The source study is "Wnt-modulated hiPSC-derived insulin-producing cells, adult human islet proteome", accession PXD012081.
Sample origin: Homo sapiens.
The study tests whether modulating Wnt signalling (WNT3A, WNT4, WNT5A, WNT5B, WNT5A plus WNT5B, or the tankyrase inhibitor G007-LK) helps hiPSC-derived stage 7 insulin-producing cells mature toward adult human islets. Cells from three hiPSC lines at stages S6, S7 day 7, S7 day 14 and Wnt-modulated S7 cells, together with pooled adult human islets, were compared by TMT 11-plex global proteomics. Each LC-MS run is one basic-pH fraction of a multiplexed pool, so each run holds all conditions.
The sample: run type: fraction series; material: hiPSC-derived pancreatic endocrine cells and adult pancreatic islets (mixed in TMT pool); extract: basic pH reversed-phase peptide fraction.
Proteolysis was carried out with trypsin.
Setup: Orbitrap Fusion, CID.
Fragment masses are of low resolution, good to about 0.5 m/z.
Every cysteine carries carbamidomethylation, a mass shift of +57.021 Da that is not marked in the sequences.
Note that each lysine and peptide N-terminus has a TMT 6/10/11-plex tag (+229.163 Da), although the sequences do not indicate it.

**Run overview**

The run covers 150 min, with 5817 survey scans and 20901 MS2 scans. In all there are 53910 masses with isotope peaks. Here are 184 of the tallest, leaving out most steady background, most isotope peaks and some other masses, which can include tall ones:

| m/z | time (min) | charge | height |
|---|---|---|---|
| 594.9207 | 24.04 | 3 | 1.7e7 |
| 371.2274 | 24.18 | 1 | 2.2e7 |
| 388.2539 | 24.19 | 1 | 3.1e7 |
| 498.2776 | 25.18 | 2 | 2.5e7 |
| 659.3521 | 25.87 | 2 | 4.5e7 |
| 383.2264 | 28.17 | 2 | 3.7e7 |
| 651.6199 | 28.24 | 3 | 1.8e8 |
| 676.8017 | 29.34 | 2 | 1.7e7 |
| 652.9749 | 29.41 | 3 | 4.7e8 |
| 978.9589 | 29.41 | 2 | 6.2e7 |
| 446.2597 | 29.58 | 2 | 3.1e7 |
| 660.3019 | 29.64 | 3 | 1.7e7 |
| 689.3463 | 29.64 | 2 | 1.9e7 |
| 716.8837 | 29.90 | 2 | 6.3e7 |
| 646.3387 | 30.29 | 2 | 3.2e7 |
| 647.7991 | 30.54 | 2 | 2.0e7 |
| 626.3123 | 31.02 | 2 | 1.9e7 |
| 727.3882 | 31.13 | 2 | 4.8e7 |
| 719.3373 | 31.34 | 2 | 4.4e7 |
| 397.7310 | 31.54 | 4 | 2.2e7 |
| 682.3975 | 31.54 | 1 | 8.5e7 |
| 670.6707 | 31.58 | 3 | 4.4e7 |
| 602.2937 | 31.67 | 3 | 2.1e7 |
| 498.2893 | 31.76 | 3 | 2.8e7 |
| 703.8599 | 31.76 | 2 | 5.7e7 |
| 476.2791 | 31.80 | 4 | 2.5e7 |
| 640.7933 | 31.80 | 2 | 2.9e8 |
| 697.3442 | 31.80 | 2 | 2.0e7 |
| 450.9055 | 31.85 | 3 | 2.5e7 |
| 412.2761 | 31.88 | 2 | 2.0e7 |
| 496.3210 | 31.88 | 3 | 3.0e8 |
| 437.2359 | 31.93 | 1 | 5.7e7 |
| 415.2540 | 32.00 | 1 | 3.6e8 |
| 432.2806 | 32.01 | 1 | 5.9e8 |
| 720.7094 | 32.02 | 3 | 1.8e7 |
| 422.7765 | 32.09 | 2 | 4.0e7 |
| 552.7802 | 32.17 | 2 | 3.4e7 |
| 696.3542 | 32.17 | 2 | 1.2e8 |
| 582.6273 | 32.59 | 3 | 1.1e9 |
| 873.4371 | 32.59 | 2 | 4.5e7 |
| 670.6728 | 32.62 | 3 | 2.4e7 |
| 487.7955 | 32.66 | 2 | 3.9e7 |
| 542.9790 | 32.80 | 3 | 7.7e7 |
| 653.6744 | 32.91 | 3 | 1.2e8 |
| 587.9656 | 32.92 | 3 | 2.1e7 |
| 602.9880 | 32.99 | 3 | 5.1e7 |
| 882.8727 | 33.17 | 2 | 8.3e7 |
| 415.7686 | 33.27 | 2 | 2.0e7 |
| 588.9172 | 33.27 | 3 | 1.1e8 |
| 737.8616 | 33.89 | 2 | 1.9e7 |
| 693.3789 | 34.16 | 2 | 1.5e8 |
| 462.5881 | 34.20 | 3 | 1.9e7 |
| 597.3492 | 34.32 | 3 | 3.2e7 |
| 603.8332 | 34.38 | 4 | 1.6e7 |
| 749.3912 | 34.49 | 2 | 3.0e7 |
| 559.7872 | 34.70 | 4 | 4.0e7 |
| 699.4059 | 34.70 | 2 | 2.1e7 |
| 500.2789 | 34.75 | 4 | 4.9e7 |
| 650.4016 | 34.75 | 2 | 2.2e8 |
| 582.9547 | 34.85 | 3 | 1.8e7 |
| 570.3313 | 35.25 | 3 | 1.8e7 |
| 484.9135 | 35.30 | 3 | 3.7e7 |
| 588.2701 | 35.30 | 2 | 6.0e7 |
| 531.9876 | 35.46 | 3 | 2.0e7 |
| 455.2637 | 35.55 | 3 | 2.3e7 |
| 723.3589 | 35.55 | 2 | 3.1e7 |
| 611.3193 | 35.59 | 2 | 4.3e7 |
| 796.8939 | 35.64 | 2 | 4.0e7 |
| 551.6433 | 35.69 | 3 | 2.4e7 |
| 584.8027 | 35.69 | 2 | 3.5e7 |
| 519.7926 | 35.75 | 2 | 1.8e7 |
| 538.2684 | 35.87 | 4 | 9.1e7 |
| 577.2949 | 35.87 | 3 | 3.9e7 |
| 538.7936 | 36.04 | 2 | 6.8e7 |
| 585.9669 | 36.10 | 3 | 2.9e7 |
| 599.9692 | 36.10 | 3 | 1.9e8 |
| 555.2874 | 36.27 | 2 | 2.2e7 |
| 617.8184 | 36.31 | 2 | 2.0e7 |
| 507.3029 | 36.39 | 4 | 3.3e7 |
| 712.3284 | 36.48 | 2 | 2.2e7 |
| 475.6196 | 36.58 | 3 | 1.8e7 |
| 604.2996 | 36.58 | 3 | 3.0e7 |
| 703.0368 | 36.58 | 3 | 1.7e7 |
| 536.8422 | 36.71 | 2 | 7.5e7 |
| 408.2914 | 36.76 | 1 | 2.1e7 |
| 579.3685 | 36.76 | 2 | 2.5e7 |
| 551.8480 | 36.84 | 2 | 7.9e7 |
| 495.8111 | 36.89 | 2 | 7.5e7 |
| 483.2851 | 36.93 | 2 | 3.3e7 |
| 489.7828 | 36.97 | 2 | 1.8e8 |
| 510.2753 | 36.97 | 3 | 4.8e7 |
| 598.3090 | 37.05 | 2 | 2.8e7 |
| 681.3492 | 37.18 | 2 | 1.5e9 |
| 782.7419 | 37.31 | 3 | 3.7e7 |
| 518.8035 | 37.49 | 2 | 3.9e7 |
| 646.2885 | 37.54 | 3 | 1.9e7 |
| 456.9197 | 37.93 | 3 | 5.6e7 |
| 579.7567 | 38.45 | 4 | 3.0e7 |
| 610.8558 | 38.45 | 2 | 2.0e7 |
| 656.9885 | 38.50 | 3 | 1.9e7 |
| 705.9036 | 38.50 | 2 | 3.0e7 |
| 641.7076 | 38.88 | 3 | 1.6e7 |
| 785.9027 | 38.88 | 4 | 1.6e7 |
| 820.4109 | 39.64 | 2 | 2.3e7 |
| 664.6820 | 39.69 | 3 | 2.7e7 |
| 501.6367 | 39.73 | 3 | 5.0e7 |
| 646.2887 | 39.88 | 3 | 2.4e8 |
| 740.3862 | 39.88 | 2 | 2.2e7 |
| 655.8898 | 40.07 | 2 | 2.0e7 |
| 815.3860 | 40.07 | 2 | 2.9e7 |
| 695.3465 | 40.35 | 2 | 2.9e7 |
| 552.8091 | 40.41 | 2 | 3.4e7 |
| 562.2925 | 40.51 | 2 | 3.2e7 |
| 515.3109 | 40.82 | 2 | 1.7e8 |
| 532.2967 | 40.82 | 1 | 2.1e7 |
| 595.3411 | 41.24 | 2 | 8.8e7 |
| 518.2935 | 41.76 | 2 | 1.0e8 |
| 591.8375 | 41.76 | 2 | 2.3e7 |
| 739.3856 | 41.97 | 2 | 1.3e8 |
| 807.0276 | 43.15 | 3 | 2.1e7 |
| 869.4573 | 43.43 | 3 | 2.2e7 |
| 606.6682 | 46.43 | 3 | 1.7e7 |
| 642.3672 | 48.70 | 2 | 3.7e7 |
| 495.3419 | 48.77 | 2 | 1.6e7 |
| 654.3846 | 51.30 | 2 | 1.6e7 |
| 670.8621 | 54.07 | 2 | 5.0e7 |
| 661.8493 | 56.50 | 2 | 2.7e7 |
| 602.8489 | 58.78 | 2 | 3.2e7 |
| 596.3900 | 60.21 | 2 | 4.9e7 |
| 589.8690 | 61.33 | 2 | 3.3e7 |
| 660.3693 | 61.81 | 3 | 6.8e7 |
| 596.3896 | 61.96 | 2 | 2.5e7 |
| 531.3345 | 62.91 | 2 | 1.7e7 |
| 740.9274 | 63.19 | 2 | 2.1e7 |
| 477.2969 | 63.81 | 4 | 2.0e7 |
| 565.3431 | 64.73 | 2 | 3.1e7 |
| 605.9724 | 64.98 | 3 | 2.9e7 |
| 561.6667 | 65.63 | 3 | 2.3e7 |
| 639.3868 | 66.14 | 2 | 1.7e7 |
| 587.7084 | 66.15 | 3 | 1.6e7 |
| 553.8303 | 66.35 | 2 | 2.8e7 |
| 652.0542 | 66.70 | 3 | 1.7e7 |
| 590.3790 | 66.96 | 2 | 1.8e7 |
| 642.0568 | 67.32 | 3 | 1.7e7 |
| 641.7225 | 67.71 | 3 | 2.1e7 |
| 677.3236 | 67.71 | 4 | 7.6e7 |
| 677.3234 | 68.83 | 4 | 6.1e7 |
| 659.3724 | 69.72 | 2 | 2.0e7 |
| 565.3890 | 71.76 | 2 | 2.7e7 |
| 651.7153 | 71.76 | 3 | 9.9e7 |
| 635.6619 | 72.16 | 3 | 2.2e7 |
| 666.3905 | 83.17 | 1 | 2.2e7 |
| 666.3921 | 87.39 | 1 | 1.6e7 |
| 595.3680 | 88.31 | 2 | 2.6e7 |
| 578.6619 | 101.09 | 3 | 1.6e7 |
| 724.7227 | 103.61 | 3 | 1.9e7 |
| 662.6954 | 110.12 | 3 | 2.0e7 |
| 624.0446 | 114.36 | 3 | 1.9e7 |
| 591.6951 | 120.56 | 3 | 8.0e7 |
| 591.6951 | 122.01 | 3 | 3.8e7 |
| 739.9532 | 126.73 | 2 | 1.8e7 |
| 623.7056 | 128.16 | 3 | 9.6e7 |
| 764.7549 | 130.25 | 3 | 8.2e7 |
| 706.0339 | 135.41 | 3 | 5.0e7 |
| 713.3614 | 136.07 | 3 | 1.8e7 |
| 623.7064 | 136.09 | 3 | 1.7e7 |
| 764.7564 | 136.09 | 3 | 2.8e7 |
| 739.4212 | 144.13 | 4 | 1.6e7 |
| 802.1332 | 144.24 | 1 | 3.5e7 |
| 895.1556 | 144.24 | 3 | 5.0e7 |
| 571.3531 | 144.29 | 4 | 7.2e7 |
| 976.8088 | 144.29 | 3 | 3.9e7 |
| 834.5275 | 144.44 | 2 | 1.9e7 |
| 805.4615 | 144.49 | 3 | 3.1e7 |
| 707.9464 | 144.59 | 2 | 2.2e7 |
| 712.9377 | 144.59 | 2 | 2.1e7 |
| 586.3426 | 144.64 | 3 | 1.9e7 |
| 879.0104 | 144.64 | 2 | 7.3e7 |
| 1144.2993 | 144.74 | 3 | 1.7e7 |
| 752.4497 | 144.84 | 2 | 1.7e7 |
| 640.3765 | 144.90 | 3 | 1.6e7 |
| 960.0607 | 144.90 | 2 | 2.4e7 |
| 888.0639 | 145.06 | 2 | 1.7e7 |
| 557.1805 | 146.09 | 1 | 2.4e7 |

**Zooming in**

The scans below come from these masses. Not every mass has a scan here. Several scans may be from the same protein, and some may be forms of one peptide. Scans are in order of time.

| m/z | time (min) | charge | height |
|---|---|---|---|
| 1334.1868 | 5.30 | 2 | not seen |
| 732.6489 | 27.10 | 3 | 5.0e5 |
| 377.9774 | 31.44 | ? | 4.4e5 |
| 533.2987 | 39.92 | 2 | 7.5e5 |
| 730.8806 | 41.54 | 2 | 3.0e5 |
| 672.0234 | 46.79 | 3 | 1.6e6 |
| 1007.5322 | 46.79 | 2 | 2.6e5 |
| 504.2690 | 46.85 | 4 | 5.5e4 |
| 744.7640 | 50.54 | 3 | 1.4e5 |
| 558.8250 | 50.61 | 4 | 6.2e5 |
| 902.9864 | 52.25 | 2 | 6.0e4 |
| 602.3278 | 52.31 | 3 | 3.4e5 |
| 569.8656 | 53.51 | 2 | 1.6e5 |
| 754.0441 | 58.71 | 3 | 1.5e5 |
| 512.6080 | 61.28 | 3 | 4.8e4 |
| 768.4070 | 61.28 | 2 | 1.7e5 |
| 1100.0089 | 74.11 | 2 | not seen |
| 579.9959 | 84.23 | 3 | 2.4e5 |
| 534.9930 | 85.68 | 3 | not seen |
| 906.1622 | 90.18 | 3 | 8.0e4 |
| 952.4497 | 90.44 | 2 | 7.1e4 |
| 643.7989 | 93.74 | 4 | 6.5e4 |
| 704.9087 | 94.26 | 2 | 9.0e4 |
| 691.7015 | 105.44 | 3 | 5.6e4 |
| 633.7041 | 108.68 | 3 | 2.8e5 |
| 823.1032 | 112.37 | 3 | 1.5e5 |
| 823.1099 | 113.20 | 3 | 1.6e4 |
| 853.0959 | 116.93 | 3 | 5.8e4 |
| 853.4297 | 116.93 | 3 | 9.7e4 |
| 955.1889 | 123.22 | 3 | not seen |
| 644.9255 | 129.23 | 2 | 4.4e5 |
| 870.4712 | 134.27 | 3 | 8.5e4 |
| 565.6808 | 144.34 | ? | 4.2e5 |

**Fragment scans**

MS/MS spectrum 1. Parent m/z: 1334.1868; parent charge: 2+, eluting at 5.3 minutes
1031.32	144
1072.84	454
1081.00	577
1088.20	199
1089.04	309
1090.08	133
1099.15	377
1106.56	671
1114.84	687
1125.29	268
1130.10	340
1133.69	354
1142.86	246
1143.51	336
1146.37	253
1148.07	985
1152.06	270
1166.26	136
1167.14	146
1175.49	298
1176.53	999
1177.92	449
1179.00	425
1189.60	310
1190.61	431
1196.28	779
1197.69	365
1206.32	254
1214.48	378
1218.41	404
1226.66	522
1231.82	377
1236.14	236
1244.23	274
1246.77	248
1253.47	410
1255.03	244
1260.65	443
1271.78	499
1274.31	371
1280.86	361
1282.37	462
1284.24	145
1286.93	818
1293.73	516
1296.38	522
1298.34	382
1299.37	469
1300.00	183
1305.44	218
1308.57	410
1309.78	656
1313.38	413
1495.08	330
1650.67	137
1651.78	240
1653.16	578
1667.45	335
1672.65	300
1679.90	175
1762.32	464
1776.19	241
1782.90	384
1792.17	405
Shortlist: no reliable match

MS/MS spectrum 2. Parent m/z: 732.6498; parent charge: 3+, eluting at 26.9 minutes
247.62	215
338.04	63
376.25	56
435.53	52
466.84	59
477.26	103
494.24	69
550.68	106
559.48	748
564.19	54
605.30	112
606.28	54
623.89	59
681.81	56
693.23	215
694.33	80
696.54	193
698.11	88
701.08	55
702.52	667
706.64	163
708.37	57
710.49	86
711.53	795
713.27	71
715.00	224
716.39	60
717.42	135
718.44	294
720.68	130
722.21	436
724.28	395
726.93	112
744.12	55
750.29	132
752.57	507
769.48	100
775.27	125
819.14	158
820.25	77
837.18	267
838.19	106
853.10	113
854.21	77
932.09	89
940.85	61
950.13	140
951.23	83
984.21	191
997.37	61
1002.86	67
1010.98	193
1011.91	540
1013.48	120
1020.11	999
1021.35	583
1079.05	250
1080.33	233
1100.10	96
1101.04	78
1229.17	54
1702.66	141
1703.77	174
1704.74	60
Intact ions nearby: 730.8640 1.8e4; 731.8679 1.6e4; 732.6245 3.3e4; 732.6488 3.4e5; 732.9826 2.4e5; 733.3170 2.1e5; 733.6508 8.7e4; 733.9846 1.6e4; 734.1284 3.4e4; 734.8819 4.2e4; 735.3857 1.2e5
Shortlist:
1) SCSEGSIESCTCDYRR, probability 99%
Fragment annotation:
m/z 247.62: y3^2+
m/z 435.53: y6^2+
m/z 494.24: y3
m/z 550.68: y8-NH3^2+ or y8-H2O^2+
m/z 559.48: y8^2+
m/z 564.19: b3
m/z 623.89: y9^2+
m/z 693.23: b4
m/z 694.33: b4 isotope
m/z 722.21: a5
m/z 724.28: y11^2+
m/z 726.93: prec-H2O^3+
m/z 750.29: b5
m/z 752.57: y12^2+
m/z 819.14: b6-H2O
m/z 820.25: b6-H2O isotope
m/z 837.18: b6
m/z 838.19: b6 isotope
m/z 853.10: y6-NH3
m/z 854.21: y6-NH3 isotope
m/z 940.85: y15^2+
m/z 950.13: b7
m/z 951.23: b7 isotope
m/z 1011.91: b15^2+
m/z 1702.66: b13 or y14-NH3

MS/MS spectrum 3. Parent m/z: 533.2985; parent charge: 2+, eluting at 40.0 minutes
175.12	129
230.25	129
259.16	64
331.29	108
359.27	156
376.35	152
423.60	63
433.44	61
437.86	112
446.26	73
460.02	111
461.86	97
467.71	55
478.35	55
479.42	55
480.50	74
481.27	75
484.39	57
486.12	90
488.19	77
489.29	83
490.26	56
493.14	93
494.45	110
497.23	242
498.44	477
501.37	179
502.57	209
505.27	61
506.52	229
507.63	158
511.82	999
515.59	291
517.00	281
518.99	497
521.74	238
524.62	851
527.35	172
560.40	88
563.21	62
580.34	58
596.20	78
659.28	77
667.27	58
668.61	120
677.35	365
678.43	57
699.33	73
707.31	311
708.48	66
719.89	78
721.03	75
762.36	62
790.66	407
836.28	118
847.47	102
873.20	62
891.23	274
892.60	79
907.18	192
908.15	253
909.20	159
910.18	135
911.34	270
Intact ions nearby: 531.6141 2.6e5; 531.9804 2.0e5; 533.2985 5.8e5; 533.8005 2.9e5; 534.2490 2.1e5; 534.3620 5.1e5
Shortlist:
1) EFGNLTR, probability 80%
Fragment annotation:
m/z 175.12: y1
m/z 259.16: y2-NH3
m/z 331.29: a1
m/z 359.27: b1
m/z 478.35: a2
m/z 488.19: b2-H2O
m/z 506.52: b2
m/z 524.62: prec-H2O^2+
m/z 560.40: y5
m/z 563.21: b3
m/z 659.28: b4-H2O
m/z 677.35: b4
m/z 678.43: b4 isotope
m/z 707.31: y6
m/z 708.48: y6 isotope
m/z 790.66: b5

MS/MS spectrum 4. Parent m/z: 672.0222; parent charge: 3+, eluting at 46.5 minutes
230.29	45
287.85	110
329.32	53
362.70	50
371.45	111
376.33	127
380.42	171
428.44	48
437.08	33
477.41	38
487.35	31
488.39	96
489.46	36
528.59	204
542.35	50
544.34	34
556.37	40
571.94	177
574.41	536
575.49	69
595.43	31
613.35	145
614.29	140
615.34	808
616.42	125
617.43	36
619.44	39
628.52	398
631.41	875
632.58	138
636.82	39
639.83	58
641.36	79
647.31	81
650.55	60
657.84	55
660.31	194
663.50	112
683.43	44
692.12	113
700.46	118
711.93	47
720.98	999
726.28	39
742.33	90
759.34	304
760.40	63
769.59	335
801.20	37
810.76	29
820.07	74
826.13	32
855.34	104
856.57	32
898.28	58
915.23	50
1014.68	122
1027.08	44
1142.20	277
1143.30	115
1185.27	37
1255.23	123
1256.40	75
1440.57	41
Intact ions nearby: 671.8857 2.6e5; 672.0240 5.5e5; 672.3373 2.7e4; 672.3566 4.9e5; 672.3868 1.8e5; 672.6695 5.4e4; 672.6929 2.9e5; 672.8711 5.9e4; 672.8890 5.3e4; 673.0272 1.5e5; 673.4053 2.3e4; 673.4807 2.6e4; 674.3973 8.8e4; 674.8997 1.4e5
Shortlist:
1) GEAGAPGEEDIQGPTK, probability 99%
Fragment annotation:
m/z 287.85: y3^2+
m/z 376.33: y1
m/z 380.42: y5^2+
m/z 437.08: y6^2+
m/z 477.41: y2
m/z 487.35: b3
m/z 544.34: b4
m/z 556.37: y3-H2O
m/z 571.94: b10^2+
m/z 574.41: y3
m/z 575.49: y3 isotope
m/z 613.35: y4-H2O
m/z 615.34: b5
m/z 616.42: b5 isotope
m/z 619.44: b11-H2O^2+
m/z 628.52: b11^2+
m/z 631.41: y4
m/z 632.58: y4 isotope
m/z 683.43: b12-H2O^2+
m/z 700.46: y11^2+
m/z 711.93: b13-H2O^2+
m/z 720.98: b13^2+
m/z 742.33: y5-NH3
m/z 759.34: y5
m/z 769.59: b14^2+ or b7
m/z 820.07: b15^2+
m/z 855.34: y15-H2O^2+ or y6-NH3
m/z 898.28: b8
m/z 1440.57: b13

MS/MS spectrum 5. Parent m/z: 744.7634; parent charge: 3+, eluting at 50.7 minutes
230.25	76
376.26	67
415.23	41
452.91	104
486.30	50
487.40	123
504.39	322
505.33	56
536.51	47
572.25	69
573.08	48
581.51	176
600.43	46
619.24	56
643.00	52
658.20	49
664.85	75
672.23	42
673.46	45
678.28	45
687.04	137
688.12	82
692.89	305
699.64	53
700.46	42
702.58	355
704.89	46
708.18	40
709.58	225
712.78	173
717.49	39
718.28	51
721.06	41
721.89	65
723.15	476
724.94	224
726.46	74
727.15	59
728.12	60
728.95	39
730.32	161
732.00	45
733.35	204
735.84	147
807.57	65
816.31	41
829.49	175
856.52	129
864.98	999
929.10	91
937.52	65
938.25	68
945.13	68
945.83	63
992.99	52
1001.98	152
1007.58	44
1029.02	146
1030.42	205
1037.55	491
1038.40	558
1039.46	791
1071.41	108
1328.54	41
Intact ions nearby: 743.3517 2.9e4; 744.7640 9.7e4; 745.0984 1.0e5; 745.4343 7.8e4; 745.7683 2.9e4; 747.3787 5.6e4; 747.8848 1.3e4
Shortlist:
1) IKELEQEREDQK, probability 99%
Fragment annotation:
m/z 376.26: y1
m/z 415.23: b3^2+
m/z 452.91: y5^2+
m/z 486.30: y2-H2O
m/z 487.40: y2-NH3
m/z 504.39: y2
m/z 505.33: y2 isotope
m/z 536.51: b5^2+
m/z 581.51: y7^2+
m/z 600.43: b6^2+
m/z 619.24: y3
m/z 664.85: b7^2+
m/z 702.58: y9^2+
m/z 730.32: y4-H2O
m/z 807.57: b9^2+
m/z 829.49: b3
m/z 864.98: b10^2+
m/z 929.10: b11^2+
m/z 1071.41: b5
m/z 1328.54: b7

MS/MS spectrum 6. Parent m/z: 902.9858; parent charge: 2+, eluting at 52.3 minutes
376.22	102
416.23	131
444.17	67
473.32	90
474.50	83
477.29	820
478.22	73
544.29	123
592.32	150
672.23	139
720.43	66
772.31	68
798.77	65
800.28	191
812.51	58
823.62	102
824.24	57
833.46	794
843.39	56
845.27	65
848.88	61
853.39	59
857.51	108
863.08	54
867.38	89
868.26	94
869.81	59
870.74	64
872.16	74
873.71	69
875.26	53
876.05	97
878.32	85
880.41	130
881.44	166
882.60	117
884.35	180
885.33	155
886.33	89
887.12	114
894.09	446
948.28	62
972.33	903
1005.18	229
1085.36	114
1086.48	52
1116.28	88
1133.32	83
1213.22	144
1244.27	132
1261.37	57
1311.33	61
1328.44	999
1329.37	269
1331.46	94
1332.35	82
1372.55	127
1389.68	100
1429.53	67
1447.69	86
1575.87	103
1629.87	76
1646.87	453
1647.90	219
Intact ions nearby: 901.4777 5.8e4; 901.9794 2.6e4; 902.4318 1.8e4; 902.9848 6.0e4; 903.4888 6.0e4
Shortlist:
1) WQQQGDLQDTK, probability 99%
Fragment annotation:
m/z 376.22: y1
m/z 416.23: b1
m/z 477.29: y2
m/z 478.22: y2 isotope
m/z 544.29: b2
m/z 592.32: y3
m/z 672.23: b3
m/z 720.43: y4
m/z 772.31: a4
m/z 800.28: b4
m/z 833.46: y5
m/z 857.51: b5
m/z 894.09: prec-H2O^2+
m/z 948.28: y6
m/z 972.33: b6
m/z 1005.18: y7
m/z 1085.36: b7
m/z 1086.48: b7 isotope
m/z 1133.32: y8
m/z 1261.37: y9
m/z 1311.33: b9-NH3
m/z 1328.44: b9
m/z 1329.37: b9 isotope
m/z 1372.55: y10-NH3
m/z 1389.68: y10
m/z 1429.53: b10

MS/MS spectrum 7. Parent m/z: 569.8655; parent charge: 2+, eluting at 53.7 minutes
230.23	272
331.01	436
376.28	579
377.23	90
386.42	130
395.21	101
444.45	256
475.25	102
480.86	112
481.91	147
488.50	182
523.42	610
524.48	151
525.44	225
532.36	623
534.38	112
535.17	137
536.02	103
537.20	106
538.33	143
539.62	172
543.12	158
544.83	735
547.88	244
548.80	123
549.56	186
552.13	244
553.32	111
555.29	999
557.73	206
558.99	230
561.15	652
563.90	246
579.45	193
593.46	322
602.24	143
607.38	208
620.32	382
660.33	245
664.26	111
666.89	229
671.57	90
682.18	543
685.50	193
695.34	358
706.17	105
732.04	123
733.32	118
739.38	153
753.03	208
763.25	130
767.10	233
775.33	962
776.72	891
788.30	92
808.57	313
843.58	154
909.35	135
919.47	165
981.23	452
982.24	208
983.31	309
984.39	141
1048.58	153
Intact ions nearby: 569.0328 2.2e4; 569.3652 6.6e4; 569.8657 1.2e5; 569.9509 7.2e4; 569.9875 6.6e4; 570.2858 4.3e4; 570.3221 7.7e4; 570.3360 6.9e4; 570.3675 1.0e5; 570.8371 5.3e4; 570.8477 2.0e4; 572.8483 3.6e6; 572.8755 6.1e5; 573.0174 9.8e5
Shortlist: unidentified

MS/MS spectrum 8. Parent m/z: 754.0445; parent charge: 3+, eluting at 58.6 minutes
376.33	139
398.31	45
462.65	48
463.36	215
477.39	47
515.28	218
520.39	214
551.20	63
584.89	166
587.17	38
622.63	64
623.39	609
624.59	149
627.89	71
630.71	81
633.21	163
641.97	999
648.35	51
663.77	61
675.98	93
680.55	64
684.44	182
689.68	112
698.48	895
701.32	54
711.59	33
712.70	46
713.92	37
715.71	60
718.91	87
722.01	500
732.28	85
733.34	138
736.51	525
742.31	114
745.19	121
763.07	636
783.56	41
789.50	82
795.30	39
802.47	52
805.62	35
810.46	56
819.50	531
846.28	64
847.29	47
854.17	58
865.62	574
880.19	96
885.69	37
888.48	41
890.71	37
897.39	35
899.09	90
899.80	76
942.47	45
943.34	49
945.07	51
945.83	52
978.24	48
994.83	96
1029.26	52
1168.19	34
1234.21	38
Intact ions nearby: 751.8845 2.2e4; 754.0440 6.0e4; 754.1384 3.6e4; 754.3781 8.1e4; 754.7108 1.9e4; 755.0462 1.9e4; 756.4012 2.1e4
Shortlist:
1) AIHEDEDENIEICSK, probability 99%
Fragment annotation:
m/z 376.33: y1
m/z 398.31: b5^2+
m/z 463.36: y2
m/z 520.39: b7^2+
m/z 584.89: b8^2+
m/z 623.39: y3
m/z 624.59: y3 isotope
m/z 641.97: b9^2+
m/z 680.55: b4
m/z 698.48: b10^2+
m/z 733.34: y10^2+
m/z 736.51: y4
m/z 763.07: b11^2+
m/z 810.46: b12-H2O^2+
m/z 819.50: b12^2+
m/z 865.62: y5

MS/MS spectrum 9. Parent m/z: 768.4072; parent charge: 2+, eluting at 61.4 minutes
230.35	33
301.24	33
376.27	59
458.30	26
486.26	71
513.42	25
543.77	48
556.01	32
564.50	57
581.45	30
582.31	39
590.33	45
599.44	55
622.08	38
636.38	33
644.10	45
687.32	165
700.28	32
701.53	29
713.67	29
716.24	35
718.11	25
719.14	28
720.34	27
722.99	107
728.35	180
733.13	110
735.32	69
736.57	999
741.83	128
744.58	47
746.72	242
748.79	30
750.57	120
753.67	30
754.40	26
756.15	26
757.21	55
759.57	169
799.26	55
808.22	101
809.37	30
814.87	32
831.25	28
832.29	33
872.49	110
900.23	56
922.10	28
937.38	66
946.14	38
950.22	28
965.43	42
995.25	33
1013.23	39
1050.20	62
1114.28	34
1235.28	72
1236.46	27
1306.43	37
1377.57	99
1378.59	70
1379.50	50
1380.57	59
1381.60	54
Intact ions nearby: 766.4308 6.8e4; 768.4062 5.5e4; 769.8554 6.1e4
Shortlist:
1) AGQLEATLTSCR, probability 99%
Fragment annotation:
m/z 301.24: b1
m/z 486.26: b3
m/z 582.31: b4-NH3
m/z 700.28: a5
m/z 719.14: y6-H2O
m/z 728.35: b5
m/z 759.57: prec-H2O^2+
m/z 799.26: b6
m/z 808.22: y7
m/z 809.37: y7 isotope
m/z 872.49: a7
m/z 900.23: b7
m/z 937.38: y8

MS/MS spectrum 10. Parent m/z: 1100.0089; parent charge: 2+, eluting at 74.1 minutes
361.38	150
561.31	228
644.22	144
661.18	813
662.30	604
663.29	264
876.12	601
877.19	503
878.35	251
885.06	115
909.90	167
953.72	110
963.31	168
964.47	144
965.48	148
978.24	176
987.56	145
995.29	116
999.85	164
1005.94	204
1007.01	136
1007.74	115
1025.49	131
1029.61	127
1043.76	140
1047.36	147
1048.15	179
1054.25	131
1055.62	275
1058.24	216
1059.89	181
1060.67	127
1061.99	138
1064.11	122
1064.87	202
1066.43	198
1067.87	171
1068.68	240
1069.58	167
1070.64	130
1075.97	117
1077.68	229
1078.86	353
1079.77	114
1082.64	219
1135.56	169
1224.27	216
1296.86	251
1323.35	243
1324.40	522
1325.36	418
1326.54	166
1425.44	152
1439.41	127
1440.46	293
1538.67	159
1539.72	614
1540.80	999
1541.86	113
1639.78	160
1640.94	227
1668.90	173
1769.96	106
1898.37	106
Shortlist:
1) MAETVDTSEMVN(+0.98)GATEQR, probability 50%
Fragment annotation:
m/z 561.31: b3
m/z 644.22: b4-H2O or y6-NH3
m/z 661.18: y6
m/z 876.12: b6
m/z 1135.56: y10
m/z 1323.35: y12
m/z 1324.40: b10
m/z 1325.36: b10 isotope
m/z 1538.67: b12

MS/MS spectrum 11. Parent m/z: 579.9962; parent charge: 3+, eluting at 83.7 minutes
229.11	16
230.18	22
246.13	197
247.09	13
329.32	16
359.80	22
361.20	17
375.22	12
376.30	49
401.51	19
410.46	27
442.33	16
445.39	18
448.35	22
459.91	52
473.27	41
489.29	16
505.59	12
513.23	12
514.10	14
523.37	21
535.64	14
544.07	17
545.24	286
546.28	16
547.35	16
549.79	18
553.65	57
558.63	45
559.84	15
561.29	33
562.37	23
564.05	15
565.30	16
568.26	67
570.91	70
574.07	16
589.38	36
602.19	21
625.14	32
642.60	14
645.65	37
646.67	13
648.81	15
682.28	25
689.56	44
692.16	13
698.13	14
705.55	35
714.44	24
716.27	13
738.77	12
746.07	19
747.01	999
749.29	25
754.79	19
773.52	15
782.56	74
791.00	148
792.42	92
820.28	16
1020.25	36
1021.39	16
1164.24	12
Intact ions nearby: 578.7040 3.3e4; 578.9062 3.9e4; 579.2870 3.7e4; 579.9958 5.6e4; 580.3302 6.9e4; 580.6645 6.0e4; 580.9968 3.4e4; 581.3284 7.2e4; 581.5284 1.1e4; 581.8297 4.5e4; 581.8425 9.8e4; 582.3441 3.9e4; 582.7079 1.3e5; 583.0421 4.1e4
Shortlist:
1) VICFVGDKDAR, probability 99%
Fragment annotation:
m/z 246.13: y2
m/z 359.80: y4^2+
m/z 602.19: b3
m/z 689.56: b8^2+
m/z 705.55: y10^2+
m/z 747.01: b9^2+
m/z 749.29: b4
m/z 782.56: b10^2+
m/z 1020.25: b7
m/z 1021.39: b7 isotope

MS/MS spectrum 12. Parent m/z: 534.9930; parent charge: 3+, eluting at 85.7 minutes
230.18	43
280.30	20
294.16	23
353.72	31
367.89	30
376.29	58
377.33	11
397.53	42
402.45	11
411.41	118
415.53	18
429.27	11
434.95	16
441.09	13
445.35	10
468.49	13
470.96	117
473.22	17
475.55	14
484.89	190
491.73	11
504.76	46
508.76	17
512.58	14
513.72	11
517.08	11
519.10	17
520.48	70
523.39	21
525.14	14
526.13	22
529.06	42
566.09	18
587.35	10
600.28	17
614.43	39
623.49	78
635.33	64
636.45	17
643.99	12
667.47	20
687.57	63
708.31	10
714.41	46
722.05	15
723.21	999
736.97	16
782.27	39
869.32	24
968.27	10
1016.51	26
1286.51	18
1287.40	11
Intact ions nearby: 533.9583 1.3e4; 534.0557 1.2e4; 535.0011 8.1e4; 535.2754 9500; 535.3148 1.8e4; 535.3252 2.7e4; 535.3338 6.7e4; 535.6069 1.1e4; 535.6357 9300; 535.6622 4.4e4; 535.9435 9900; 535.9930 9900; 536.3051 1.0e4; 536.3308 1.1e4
Shortlist:
1) KFSFVCK, probability 98%
Fragment annotation:
m/z 294.16: b1^2+
m/z 367.89: b2^2+
m/z 376.29: y1
m/z 377.33: y1 isotope
m/z 411.41: b3^2+
m/z 484.89: b4^2+
m/z 529.06: prec-H2O^3+
m/z 614.43: b6^2+
m/z 635.33: y3
m/z 636.45: y3 isotope
m/z 782.27: y4
m/z 869.32: y5
m/z 1016.51: y6

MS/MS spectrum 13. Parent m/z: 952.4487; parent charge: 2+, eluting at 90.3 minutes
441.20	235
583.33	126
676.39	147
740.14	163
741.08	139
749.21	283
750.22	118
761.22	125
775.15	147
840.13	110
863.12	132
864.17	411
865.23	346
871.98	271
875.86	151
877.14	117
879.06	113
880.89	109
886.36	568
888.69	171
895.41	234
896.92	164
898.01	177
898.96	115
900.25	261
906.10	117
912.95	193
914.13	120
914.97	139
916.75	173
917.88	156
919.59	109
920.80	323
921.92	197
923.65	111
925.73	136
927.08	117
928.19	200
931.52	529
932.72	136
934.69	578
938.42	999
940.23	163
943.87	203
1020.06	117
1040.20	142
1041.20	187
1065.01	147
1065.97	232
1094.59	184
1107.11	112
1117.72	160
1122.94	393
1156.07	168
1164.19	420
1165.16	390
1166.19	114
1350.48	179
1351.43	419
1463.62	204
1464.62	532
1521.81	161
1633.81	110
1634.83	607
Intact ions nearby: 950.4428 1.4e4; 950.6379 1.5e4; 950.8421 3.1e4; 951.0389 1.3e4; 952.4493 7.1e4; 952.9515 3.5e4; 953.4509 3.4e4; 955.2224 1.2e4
Shortlist:
1) ESSTDDSNVWIGLHD, probability 98%
Fragment annotation:
m/z 441.20: y4
m/z 740.14: y6
m/z 749.21: b5
m/z 750.22: b5 isotope
m/z 864.17: b6
m/z 1040.20: y9
m/z 1164.19: b9
m/z 1165.16: b9 isotope
m/z 1350.48: b10
m/z 1463.62: b11
m/z 1633.81: b13

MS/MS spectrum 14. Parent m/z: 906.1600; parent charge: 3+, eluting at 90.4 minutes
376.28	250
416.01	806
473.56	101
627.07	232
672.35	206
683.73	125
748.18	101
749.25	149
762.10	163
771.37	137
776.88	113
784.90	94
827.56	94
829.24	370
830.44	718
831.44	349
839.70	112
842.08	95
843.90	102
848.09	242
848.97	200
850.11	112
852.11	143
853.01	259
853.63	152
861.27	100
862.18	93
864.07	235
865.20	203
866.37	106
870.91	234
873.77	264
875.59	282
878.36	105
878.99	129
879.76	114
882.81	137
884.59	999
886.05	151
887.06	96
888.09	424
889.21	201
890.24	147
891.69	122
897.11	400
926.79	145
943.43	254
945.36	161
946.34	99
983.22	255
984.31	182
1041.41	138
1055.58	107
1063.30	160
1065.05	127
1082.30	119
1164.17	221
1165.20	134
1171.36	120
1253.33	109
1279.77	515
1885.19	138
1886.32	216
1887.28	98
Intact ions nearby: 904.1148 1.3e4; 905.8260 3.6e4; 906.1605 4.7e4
Shortlist:
1) ESSTDDSNVWIGLHDPKK selected as M+1, probability 99%
Fragment annotation:
m/z 376.28: y1
m/z 416.01: y3^2+
m/z 627.07: y7^2+
m/z 749.25: b5
m/z 776.88: y9^2+
m/z 830.44: y3
m/z 831.44: y3 isotope
m/z 864.07: b6
m/z 882.81: y11^2+
m/z 886.05: b14^2+
m/z 926.79: y12^2+
m/z 943.43: b15^2+
m/z 945.36: y4
m/z 946.34: y4 isotope
m/z 1041.41: y14^2+
m/z 1082.30: y5

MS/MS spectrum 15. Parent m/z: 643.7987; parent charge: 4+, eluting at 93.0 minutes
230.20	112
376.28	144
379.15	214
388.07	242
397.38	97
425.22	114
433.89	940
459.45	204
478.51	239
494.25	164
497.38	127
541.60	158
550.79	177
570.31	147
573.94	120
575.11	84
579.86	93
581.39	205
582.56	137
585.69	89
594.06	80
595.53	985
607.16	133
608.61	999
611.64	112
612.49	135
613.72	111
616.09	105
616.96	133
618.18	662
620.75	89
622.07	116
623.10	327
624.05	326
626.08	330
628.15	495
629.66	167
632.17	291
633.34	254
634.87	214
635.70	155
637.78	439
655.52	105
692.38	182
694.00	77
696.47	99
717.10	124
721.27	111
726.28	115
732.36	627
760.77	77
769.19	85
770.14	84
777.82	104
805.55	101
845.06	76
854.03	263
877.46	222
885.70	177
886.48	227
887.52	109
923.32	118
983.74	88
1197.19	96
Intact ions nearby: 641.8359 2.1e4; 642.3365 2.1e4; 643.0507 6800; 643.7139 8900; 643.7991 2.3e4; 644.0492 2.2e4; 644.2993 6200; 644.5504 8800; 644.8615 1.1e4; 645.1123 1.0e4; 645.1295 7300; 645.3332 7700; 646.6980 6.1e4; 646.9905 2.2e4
Shortlist:
1) RGPGGPDWHWGGCSDNIDFGR, probability 99%
Fragment annotation:
m/z 376.28: b6^2+
m/z 379.15: y3
m/z 433.89: b7^2+
m/z 459.45: b10^3+
m/z 478.51: b11^3+
m/z 494.25: y4
m/z 550.79: b13^3+
m/z 579.86: b14^3+
m/z 595.53: b9^2+
m/z 607.16: y5
m/z 618.18: b15^3+
m/z 692.38: y12^2+
m/z 694.00: b17^3+
m/z 717.10: b11^2+
m/z 721.27: y6
m/z 732.36: b18^3+
m/z 760.77: y13^2+
m/z 845.06: y14-H2O^2+
m/z 854.03: y14^2+
m/z 923.32: y8
m/z 983.74: b16^2+

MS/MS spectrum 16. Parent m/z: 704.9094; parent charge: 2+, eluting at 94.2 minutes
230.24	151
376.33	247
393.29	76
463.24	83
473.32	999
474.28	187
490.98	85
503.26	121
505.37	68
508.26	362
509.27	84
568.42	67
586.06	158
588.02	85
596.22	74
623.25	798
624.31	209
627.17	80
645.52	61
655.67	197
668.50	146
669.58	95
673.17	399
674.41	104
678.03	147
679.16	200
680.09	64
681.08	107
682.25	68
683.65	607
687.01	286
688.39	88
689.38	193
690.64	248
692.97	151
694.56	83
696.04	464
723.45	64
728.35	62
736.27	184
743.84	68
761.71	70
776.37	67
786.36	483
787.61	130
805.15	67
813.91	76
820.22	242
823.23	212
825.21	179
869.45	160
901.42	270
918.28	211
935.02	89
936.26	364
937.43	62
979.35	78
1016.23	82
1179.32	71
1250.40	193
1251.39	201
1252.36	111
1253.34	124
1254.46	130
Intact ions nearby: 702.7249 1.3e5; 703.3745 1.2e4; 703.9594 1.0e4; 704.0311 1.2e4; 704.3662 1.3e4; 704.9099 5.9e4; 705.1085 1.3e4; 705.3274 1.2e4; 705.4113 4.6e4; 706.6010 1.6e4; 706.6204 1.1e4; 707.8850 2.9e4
Shortlist:
1) YDDISLPK, probability 99%
Fragment annotation:
m/z 376.33: y1
m/z 393.29: b1
m/z 473.32: y2
m/z 474.28: y2 isotope
m/z 508.26: b2
m/z 509.27: b2 isotope
m/z 568.42: y3-H2O
m/z 586.06: y3
m/z 623.25: b3
m/z 624.31: b3 isotope
m/z 673.17: y4
m/z 696.04: prec-H2O^2+
m/z 736.27: b4
m/z 786.36: y5
m/z 805.15: b5-H2O
m/z 823.23: b5
m/z 901.42: y6
m/z 918.28: b6-H2O
m/z 936.26: b6
m/z 937.43: b6 isotope
m/z 1016.23: y7

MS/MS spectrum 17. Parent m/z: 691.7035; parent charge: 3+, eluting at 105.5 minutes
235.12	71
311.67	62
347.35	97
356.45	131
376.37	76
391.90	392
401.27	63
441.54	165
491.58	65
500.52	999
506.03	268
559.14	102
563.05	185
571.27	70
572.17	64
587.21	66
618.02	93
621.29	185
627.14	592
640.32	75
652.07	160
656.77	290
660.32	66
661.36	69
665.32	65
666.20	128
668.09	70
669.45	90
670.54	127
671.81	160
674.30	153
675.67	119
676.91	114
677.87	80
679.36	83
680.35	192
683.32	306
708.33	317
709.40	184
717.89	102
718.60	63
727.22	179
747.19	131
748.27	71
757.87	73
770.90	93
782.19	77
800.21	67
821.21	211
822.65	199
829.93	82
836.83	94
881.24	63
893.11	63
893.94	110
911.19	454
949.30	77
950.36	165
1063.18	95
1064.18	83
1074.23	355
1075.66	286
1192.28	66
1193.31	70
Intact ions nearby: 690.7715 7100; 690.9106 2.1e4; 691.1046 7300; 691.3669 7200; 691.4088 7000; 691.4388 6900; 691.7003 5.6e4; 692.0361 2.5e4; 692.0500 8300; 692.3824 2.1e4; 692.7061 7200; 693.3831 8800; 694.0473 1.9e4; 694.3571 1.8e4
Shortlist:
1) ADHSAAVENQLSGYLLR, probability 99%
Fragment annotation:
m/z 356.45: b5^2+
m/z 391.90: b6^2+
m/z 401.27: y3
m/z 441.54: b7^2+
m/z 506.03: b8^2+
m/z 563.05: b9^2+
m/z 618.02: b10-H2O^2+
m/z 621.29: y5
m/z 627.14: b10^2+
m/z 640.32: b4
m/z 674.30: b11-H2O^2+
m/z 683.32: b11^2+
m/z 708.33: y6
m/z 709.40: y6 isotope
m/z 717.89: b12-H2O^2+ or y13^2+
m/z 727.22: b12^2+
m/z 782.19: b6
m/z 829.93: y15^2+
m/z 836.83: b14^2+
m/z 881.24: b7
m/z 893.94: b15^2+
m/z 949.30: y8
m/z 950.36: b16^2+

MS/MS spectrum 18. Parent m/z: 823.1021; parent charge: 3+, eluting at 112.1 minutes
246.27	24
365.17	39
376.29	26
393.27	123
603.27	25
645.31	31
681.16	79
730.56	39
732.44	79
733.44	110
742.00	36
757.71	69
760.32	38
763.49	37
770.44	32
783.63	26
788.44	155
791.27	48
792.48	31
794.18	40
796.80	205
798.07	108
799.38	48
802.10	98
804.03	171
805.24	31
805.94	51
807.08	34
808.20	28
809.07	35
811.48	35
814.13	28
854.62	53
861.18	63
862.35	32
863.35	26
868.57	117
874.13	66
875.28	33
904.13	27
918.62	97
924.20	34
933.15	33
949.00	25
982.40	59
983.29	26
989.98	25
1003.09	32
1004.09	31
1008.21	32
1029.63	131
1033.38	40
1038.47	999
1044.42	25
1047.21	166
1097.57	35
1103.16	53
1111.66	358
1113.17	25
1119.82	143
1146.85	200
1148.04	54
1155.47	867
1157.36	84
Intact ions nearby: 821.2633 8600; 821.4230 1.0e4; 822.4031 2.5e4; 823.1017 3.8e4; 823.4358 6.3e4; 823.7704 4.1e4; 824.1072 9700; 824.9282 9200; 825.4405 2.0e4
Shortlist:
1) YPLEEFVKENQQEEAR, probability 99%
Fragment annotation:
m/z 365.17: a1
m/z 393.27: b1
m/z 603.27: b3
m/z 732.44: b4
m/z 760.32: y6
m/z 788.44: b9-H2O^2+
m/z 804.03: y11^2+
m/z 854.62: b10^2+
m/z 868.57: y12^2+
m/z 918.62: b11^2+
m/z 982.40: b12^2+
m/z 1038.47: y15^2+
m/z 1047.21: b13^2+
m/z 1111.66: b14^2+
m/z 1146.85: b15^2+

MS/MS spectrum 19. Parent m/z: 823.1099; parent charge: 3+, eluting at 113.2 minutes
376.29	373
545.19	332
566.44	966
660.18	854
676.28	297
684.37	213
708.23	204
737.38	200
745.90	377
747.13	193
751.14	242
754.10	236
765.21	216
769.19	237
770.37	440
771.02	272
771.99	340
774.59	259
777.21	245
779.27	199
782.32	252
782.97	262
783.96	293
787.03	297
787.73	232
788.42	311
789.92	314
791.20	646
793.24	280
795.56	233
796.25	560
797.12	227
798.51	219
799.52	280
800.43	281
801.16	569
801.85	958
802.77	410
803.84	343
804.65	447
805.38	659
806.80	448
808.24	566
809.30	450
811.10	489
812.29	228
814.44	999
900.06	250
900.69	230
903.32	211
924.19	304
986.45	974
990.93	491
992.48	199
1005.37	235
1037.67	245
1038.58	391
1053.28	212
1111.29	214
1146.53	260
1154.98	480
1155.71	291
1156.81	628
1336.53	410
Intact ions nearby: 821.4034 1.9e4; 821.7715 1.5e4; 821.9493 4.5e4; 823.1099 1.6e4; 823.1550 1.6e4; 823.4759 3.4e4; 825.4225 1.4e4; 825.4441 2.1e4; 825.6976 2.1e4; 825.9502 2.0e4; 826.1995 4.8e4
Shortlist:
1) GEIFPSRDPITTAGQPLPGER, probability 90%
Fragment annotation:
m/z 566.44: b8^2+
m/z 676.28: b4
m/z 795.56: y15-H2O^2+
m/z 796.25: y7
m/z 797.12: y7 isotope
m/z 804.65: y15^2+
m/z 808.24: b13^2+
m/z 900.69: b15^2+
m/z 1005.37: b17^2+
m/z 1336.53: y13

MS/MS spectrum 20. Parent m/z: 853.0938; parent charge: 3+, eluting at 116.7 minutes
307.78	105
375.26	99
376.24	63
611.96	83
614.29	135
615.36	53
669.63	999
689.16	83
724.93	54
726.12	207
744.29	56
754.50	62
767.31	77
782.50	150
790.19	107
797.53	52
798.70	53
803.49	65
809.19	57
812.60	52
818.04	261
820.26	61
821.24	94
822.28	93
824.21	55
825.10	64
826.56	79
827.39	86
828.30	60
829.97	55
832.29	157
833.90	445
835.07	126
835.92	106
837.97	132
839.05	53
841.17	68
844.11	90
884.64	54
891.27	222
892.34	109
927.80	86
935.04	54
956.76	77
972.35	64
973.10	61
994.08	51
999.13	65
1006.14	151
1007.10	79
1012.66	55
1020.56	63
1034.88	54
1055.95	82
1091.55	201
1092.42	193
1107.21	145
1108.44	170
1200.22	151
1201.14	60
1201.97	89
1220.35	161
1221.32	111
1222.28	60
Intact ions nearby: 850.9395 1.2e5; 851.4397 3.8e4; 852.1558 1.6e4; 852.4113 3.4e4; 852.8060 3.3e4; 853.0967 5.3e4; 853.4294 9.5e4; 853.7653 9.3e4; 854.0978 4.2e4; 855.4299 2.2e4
Shortlist:
1) LRDFPGSGYDLTDTTQADLSR, probability 99%
Fragment annotation:
m/z 307.78: b3^2+
m/z 375.26: y3
m/z 611.96: b9^2+
m/z 614.29: b3
m/z 615.36: b3 isotope
m/z 669.63: b10^2+
m/z 689.16: y6
m/z 726.12: b11^2+
m/z 744.29: b4-NH3
m/z 790.19: y7
m/z 833.90: b13^2+
m/z 891.27: y8
m/z 892.34: y8 isotope
m/z 935.04: b15^2+
m/z 972.35: y18^2+
m/z 1006.14: y9
m/z 1007.10: y9 isotope
m/z 1107.21: y10
m/z 1108.44: y20^2+
m/z 1220.35: y11
m/z 1221.32: y11 isotope

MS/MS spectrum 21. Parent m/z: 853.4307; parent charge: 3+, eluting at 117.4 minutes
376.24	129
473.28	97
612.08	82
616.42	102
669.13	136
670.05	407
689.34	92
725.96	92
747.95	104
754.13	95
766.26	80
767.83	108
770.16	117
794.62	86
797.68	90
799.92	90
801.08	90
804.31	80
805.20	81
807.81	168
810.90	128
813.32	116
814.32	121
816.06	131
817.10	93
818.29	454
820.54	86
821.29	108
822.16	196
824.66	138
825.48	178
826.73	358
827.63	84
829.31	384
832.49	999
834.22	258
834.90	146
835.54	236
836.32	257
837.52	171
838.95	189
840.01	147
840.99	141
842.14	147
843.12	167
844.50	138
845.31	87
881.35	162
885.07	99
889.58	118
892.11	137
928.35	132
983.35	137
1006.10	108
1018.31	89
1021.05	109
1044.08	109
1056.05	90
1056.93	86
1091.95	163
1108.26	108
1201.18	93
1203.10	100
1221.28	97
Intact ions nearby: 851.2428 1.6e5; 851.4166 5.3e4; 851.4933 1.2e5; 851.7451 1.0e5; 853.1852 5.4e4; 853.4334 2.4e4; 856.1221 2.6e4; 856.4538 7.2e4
Shortlist:
1) LRDFPGSGYDLTDTTQADLSR selected as M+1, probability 40%
Fragment annotation:
m/z 473.28: y4-NH3
m/z 612.08: b9^2+
m/z 689.34: y6
m/z 725.96: b11^2+
m/z 822.16: y15^2+
m/z 834.22: b13^2+
m/z 1091.95: b18^2+
m/z 1108.26: y20^2+

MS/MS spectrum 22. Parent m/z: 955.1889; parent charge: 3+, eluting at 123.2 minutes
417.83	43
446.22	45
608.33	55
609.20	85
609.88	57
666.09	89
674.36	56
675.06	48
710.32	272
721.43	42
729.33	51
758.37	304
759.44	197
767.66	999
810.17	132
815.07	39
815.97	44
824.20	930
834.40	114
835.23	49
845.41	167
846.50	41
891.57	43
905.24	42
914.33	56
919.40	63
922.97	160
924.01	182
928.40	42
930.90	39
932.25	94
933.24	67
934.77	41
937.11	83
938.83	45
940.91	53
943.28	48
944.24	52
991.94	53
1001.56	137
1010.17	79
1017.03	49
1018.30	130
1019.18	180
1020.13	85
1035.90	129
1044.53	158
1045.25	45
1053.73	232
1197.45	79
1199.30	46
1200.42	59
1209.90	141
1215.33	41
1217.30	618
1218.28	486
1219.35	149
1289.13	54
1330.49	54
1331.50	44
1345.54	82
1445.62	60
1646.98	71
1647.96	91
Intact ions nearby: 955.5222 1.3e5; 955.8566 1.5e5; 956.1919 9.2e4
Shortlist:
1) HQILLLASQNADLPTSSSPSQGTLR, probability 99%
Fragment annotation:
m/z 417.83: b5^2+
m/z 446.22: y4
m/z 609.20: y12^2+
m/z 666.09: y13^2+
m/z 674.36: b10^2+
m/z 710.32: b11^2+
m/z 721.43: b4
m/z 767.66: b12^2+
m/z 815.97: y16^2+
m/z 824.20: b13^2+
m/z 834.40: b5
m/z 835.23: b5 isotope
m/z 845.41: y8
m/z 846.50: y8 isotope
m/z 919.40: a6
m/z 922.97: b15^2+
m/z 932.25: y9
m/z 933.24: y9 isotope
m/z 1010.17: b17^2+
m/z 1018.30: b7
m/z 1019.18: y10
m/z 1020.13: y10 isotope
m/z 1044.53: b18-H2O^2+
m/z 1053.73: b18^2+
m/z 1209.90: b21^2+
m/z 1217.30: y12
m/z 1218.28: y12 isotope
m/z 1345.54: b24^2+
m/z 1445.62: y14

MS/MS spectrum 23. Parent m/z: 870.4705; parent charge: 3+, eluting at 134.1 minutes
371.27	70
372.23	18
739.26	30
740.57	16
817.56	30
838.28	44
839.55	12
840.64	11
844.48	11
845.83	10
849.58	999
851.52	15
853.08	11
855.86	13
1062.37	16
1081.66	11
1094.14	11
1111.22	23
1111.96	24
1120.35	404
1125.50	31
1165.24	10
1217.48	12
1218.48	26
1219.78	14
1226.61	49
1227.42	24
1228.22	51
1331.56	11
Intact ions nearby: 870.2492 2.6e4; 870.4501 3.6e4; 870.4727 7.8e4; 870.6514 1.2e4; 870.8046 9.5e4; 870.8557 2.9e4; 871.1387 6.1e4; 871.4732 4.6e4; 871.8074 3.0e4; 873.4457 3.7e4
Shortlist:
1) MSYQVQQAINTCLKDPVR, probability 99%
Fragment annotation:
m/z 371.27: y3
m/z 372.23: y3 isotope
m/z 739.26: b4
m/z 838.28: b5
m/z 1111.22: b15-H2O^2+
m/z 1120.35: b15^2+
m/z 1125.50: y17^2+
m/z 1218.48: b17^2+
m/z 1331.56: y9

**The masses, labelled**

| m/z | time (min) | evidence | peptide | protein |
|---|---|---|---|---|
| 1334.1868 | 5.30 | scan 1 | unlabelled | - |
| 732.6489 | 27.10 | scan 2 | SCSEGSIESCTCDYRR | WNT1 |
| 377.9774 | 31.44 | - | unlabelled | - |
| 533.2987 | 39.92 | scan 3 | EFGNLTR (uncertain) | UQCRQ, if the peptide is right |
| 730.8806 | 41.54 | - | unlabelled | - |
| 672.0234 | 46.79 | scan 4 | GEAGAPGEEDIQGPTK | CHGB |
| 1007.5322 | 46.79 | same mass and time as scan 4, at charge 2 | GEAGAPGEEDIQGPTK | CHGB |
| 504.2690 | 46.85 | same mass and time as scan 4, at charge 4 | GEAGAPGEEDIQGPTK | CHGB |
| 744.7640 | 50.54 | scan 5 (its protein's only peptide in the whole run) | IKELEQEREDQK | SMNDC1 (rests on one peptide) |
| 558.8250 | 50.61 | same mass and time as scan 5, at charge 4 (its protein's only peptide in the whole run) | IKELEQEREDQK | SMNDC1 (rests on one peptide) |
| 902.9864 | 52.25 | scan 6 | WQQQGDLQDTK | CHGB |
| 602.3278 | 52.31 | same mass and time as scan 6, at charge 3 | WQQQGDLQDTK | CHGB |
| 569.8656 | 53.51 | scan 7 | unlabelled | - |
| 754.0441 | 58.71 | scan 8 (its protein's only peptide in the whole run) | AIHEDEDENIEICSK | NEK1 (rests on one peptide) |
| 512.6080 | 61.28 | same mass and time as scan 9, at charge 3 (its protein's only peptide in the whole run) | AGQLEATLTSCR | HOOK2 (rests on one peptide) |
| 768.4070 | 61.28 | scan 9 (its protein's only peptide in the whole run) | AGQLEATLTSCR | HOOK2 (rests on one peptide) |
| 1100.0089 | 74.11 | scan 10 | MAETVDTSEMVN(+0.98)GATEQR (only a guess) | SPTBN1, if the peptide is right |
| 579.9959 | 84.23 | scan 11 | VICFVGDKDAR | SMARCA1 |
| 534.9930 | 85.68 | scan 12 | KFSFVCK | REG1B (or a close relative) |
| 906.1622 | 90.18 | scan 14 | ESSTDDSNVWIGLHDPKK selected as M+1 | REG1B |
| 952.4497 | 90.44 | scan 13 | ESSTDDSNVWIGLHD | REG1B |
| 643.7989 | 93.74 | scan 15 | RGPGGPDWHWGGCSDNIDFGR | WNT1 |
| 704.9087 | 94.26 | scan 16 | YDDISLPK | ST7 (or a close relative) |
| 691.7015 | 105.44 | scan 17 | ADHSAAVENQLSGYLLR | FARP2 |
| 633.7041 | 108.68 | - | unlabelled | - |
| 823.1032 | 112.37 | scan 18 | YPLEEFVKENQQEEAR | ABAT |
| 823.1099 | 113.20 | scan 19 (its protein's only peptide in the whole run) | GEIFPSRDPITTAGQPLPGER | LCOR (rests on one peptide) |
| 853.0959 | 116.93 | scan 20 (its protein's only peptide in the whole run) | LRDFPGSGYDLTDTTQADLSR | LRCH2 (rests on one peptide) |
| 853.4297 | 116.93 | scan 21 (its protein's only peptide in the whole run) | LRDFPGSGYDLTDTTQADLSR selected as M+1 (only a guess) | LRCH2, if the peptide is right (rests on one peptide) |
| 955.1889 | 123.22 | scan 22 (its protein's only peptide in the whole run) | HQILLLASQNADLPTSSSPSQGTLR | SALL1 (rests on one peptide) |
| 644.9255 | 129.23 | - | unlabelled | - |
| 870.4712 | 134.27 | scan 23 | MSYQVQQAINTCLKDPVR | NIPBL |
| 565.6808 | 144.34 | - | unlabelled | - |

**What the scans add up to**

- Scans 2 and 15: 2 peptides of Proto-oncogene Wnt-1 (WNT1, P04628). These scans cover residues 142-178 of its 370 residues.
- Scans 4 and 6: 2 peptides of Secretogranin-1 (CHGB, P05060). These scans cover residues 102-117 and 483-493 of its 677 residues.
- Scans 12, 13 and 14: 3 peptides of Lithostathine-1-beta (REG1B, P48304). These scans cover residues 90-107 and 157-163 of its 166 residues. 1 of the peptides could also come from a close relative.